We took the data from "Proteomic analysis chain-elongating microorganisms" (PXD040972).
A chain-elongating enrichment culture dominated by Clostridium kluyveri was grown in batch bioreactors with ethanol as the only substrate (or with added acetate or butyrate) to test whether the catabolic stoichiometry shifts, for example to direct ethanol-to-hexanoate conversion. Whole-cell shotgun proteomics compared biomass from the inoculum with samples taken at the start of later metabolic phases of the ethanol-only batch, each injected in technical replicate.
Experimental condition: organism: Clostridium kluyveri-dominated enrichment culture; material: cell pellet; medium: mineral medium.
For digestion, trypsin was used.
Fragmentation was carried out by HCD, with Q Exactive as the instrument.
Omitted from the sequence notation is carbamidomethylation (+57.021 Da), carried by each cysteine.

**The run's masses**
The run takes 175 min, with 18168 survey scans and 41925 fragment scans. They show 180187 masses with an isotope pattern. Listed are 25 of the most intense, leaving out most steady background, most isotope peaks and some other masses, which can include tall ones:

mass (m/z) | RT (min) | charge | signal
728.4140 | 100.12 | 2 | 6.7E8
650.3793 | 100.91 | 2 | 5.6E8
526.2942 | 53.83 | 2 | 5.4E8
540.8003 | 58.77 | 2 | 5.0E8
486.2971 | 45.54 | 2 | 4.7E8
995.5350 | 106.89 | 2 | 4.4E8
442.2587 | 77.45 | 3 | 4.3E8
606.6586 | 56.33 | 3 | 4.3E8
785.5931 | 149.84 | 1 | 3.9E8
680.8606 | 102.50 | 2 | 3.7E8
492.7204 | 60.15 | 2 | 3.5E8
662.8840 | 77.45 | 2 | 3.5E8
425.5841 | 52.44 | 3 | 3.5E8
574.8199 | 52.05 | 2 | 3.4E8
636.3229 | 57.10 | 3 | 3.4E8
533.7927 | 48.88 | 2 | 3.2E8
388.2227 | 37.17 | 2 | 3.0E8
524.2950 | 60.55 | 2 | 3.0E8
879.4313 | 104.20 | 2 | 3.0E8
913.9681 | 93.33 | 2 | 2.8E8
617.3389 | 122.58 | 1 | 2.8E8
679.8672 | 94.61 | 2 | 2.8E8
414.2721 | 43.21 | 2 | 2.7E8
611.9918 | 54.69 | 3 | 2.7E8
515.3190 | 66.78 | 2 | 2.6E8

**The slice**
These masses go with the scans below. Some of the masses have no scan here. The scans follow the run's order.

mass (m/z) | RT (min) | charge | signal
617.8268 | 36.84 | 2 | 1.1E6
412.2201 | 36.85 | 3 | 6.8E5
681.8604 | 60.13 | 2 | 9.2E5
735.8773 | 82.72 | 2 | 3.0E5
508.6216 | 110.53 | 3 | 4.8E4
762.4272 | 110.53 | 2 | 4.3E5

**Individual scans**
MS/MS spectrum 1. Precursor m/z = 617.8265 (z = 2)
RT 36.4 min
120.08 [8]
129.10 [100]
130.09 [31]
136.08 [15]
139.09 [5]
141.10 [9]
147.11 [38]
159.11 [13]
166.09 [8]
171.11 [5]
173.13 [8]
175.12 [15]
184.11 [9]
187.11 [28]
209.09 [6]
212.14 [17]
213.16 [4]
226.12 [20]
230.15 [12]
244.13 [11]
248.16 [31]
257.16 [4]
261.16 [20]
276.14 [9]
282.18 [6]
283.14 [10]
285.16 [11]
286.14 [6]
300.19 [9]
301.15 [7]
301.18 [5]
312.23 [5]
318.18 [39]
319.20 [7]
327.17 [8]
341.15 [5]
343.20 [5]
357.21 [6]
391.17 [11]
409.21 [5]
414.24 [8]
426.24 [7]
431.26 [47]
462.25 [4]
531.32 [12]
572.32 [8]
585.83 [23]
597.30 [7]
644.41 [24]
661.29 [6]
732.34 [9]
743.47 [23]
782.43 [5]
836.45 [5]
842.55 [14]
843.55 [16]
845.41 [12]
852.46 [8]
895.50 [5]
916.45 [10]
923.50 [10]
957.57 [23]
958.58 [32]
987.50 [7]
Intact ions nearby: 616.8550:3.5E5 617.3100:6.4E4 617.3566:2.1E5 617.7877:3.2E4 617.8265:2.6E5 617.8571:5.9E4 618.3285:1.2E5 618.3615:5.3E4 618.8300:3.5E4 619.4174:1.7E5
First choice: M[Oxidation]RIEDALAATK
Posterior probability: 99%
Peak annotations: 147.11 = y1+, 248.16 = y2+, 319.20 = y3+, 661.29 = b5+, 732.34 = b6+, 845.41 = b7+, 916.45 = b8+, 987.50 = b9+, 129.10 = y1-H2O+, 130.09 = y1-NH3+, 230.15 = y2-H2O+, 301.18 = y3-H2O+, 286.14 = b2-H2O+, 597.30 = b5-CH4SO+, 852.46 = b8-CH4SO+, 923.50 = b9-CH4SO+, 585.83 = p-CH4SO++

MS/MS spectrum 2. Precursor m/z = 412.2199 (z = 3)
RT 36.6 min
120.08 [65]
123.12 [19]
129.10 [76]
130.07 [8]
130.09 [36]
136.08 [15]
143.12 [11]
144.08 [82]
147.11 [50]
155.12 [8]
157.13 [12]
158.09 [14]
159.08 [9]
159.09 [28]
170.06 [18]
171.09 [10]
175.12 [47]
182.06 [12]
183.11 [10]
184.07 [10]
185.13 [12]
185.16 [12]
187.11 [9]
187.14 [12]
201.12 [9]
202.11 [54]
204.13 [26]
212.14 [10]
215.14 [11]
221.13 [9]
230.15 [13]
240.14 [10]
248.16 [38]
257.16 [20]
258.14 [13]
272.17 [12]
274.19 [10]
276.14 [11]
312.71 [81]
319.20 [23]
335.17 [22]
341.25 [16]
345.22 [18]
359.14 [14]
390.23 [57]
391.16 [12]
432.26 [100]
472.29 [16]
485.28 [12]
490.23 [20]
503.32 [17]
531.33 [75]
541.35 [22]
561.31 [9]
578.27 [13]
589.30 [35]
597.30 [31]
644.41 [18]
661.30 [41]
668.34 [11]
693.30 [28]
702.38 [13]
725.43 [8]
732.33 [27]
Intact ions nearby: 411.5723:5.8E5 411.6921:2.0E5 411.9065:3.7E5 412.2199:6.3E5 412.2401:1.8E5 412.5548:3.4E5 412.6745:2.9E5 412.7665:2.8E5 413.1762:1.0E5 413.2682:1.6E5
The same neutral mass as scan 1, in a different charge state and at about the same time. Shared peaks include scan 1's b5+, b6+, y1+, y2+ and y3+.
First choice: M[Oxidation]RIEDALAATK
Posterior probability: 99%
Peak annotations: 147.11 = y1+, 248.16 = y2+, 319.20 = y3+, 390.23 = y4+, 503.32 = y5+, 661.30 = b5+, 732.33 = b6+, 129.10 = y1-H2O+, 130.09 = y1-NH3+, 230.15 = y2-H2O+, 187.11 = y4-NH3++, 597.30 = b5-CH4SO+, 668.34 = b6-CH4SO+

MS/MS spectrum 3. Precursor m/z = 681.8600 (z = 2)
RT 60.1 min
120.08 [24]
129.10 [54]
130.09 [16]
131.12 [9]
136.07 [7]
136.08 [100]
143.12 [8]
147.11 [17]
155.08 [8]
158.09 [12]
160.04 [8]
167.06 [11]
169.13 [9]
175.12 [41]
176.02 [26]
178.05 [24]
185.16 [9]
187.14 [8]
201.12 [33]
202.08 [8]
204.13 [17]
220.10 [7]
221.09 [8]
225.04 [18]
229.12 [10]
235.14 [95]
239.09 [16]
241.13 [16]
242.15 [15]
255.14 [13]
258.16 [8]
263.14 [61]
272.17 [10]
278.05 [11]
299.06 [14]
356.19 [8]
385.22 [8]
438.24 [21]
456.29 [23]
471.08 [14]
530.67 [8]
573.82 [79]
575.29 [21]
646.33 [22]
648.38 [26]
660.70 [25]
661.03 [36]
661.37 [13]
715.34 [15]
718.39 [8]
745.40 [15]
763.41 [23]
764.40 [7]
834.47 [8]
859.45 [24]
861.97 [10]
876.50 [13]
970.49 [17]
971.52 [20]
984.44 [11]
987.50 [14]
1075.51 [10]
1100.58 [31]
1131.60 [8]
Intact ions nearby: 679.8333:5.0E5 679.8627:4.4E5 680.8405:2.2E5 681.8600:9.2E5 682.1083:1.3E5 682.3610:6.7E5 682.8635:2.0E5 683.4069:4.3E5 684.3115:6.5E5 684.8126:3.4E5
First choice: TDNRIDFVGGIR
Posterior probability: 99%
Peak annotations: 175.12 = y1+, 648.38 = y6+, 763.41 = y7+, 876.50 = y8+, 573.82 = y10++, 715.34 = b6+, 1075.51 = b10+, 158.09 = y1-NH3+, 385.22 = y4-NH3+, 745.40 = y7-H2O+, 120.08 = imm F

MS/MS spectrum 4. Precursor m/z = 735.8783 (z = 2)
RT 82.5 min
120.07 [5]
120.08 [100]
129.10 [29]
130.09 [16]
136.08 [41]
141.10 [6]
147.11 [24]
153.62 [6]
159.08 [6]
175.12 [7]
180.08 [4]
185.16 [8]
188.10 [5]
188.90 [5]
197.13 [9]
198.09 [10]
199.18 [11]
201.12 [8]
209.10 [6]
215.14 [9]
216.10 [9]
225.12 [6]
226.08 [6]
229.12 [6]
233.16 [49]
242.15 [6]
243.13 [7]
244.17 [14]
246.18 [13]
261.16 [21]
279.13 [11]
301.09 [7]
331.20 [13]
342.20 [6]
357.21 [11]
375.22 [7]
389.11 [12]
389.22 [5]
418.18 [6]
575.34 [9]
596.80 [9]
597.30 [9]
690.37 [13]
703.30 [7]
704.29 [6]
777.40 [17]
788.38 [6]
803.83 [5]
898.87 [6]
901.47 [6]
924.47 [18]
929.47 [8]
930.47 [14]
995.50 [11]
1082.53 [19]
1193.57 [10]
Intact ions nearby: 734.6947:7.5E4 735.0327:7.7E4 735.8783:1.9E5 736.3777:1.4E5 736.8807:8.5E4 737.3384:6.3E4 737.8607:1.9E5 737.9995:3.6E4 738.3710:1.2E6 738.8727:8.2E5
First choice: FLQSAFSDTVEVK
Posterior probability: 99%
Peak annotations: 147.11 = y1+, 246.18 = y2+, 375.22 = y3+, 575.34 = y5+, 690.37 = y6+, 777.40 = y7+, 924.47 = y8+, 995.50 = y9+, 1082.53 = y10+, 261.16 = b2+, 389.22 = b3+, 129.10 = y1-H2O+, 130.09 = y1-NH3+, 357.21 = y3-H2O+, 1193.57 = y11-NH3+, 596.80 = y11-H2O++, 597.30 = y11-NH3++, 233.16 = a2+, 159.08 = int(SA), 188.10 = int(QS-CO), 198.09 = int(QS-H2O), 201.12 = int(TV), 216.10 = int(QS), 229.12 = int(VE), 242.15 = int(LQ), 120.08 = imm F

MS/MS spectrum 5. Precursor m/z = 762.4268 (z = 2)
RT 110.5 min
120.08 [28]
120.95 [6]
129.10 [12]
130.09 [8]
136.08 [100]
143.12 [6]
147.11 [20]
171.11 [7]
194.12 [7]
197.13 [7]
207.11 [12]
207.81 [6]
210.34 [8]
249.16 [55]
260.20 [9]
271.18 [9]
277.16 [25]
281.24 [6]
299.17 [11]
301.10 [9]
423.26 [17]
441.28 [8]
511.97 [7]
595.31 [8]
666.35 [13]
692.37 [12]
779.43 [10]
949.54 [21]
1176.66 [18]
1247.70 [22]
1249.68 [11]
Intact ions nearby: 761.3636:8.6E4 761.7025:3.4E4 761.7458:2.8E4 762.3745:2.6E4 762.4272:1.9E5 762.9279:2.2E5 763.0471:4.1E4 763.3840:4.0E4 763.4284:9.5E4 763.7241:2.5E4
First choice: IYAGGLGILAGDYLK
Posterior probability: 99%
Peak annotations: 147.11 = y1+, 260.20 = y2+, 423.26 = y3+, 595.31 = y5+, 666.35 = y6+, 779.43 = y7+, 949.54 = y9+, 1176.66 = y12+, 1247.70 = y13+, 277.16 = b2+, 129.10 = y1-H2O+, 130.09 = y1-NH3+, 249.16 = a2+, 143.12 = int(GL-CO), 171.11 = int(GL), 299.17 = int(AGGL), 136.08 = imm Y

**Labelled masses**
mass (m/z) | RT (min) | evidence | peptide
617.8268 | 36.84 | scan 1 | M[Oxidation]RIEDALAATK
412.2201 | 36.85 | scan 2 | M[Oxidation]RIEDALAATK
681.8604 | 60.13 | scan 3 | TDNRIDFVGGIR
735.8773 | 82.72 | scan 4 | FLQSAFSDTVEVK
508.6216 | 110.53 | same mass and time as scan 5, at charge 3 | IYAGGLGILAGDYLK
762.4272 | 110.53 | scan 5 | IYAGGLGILAGDYLK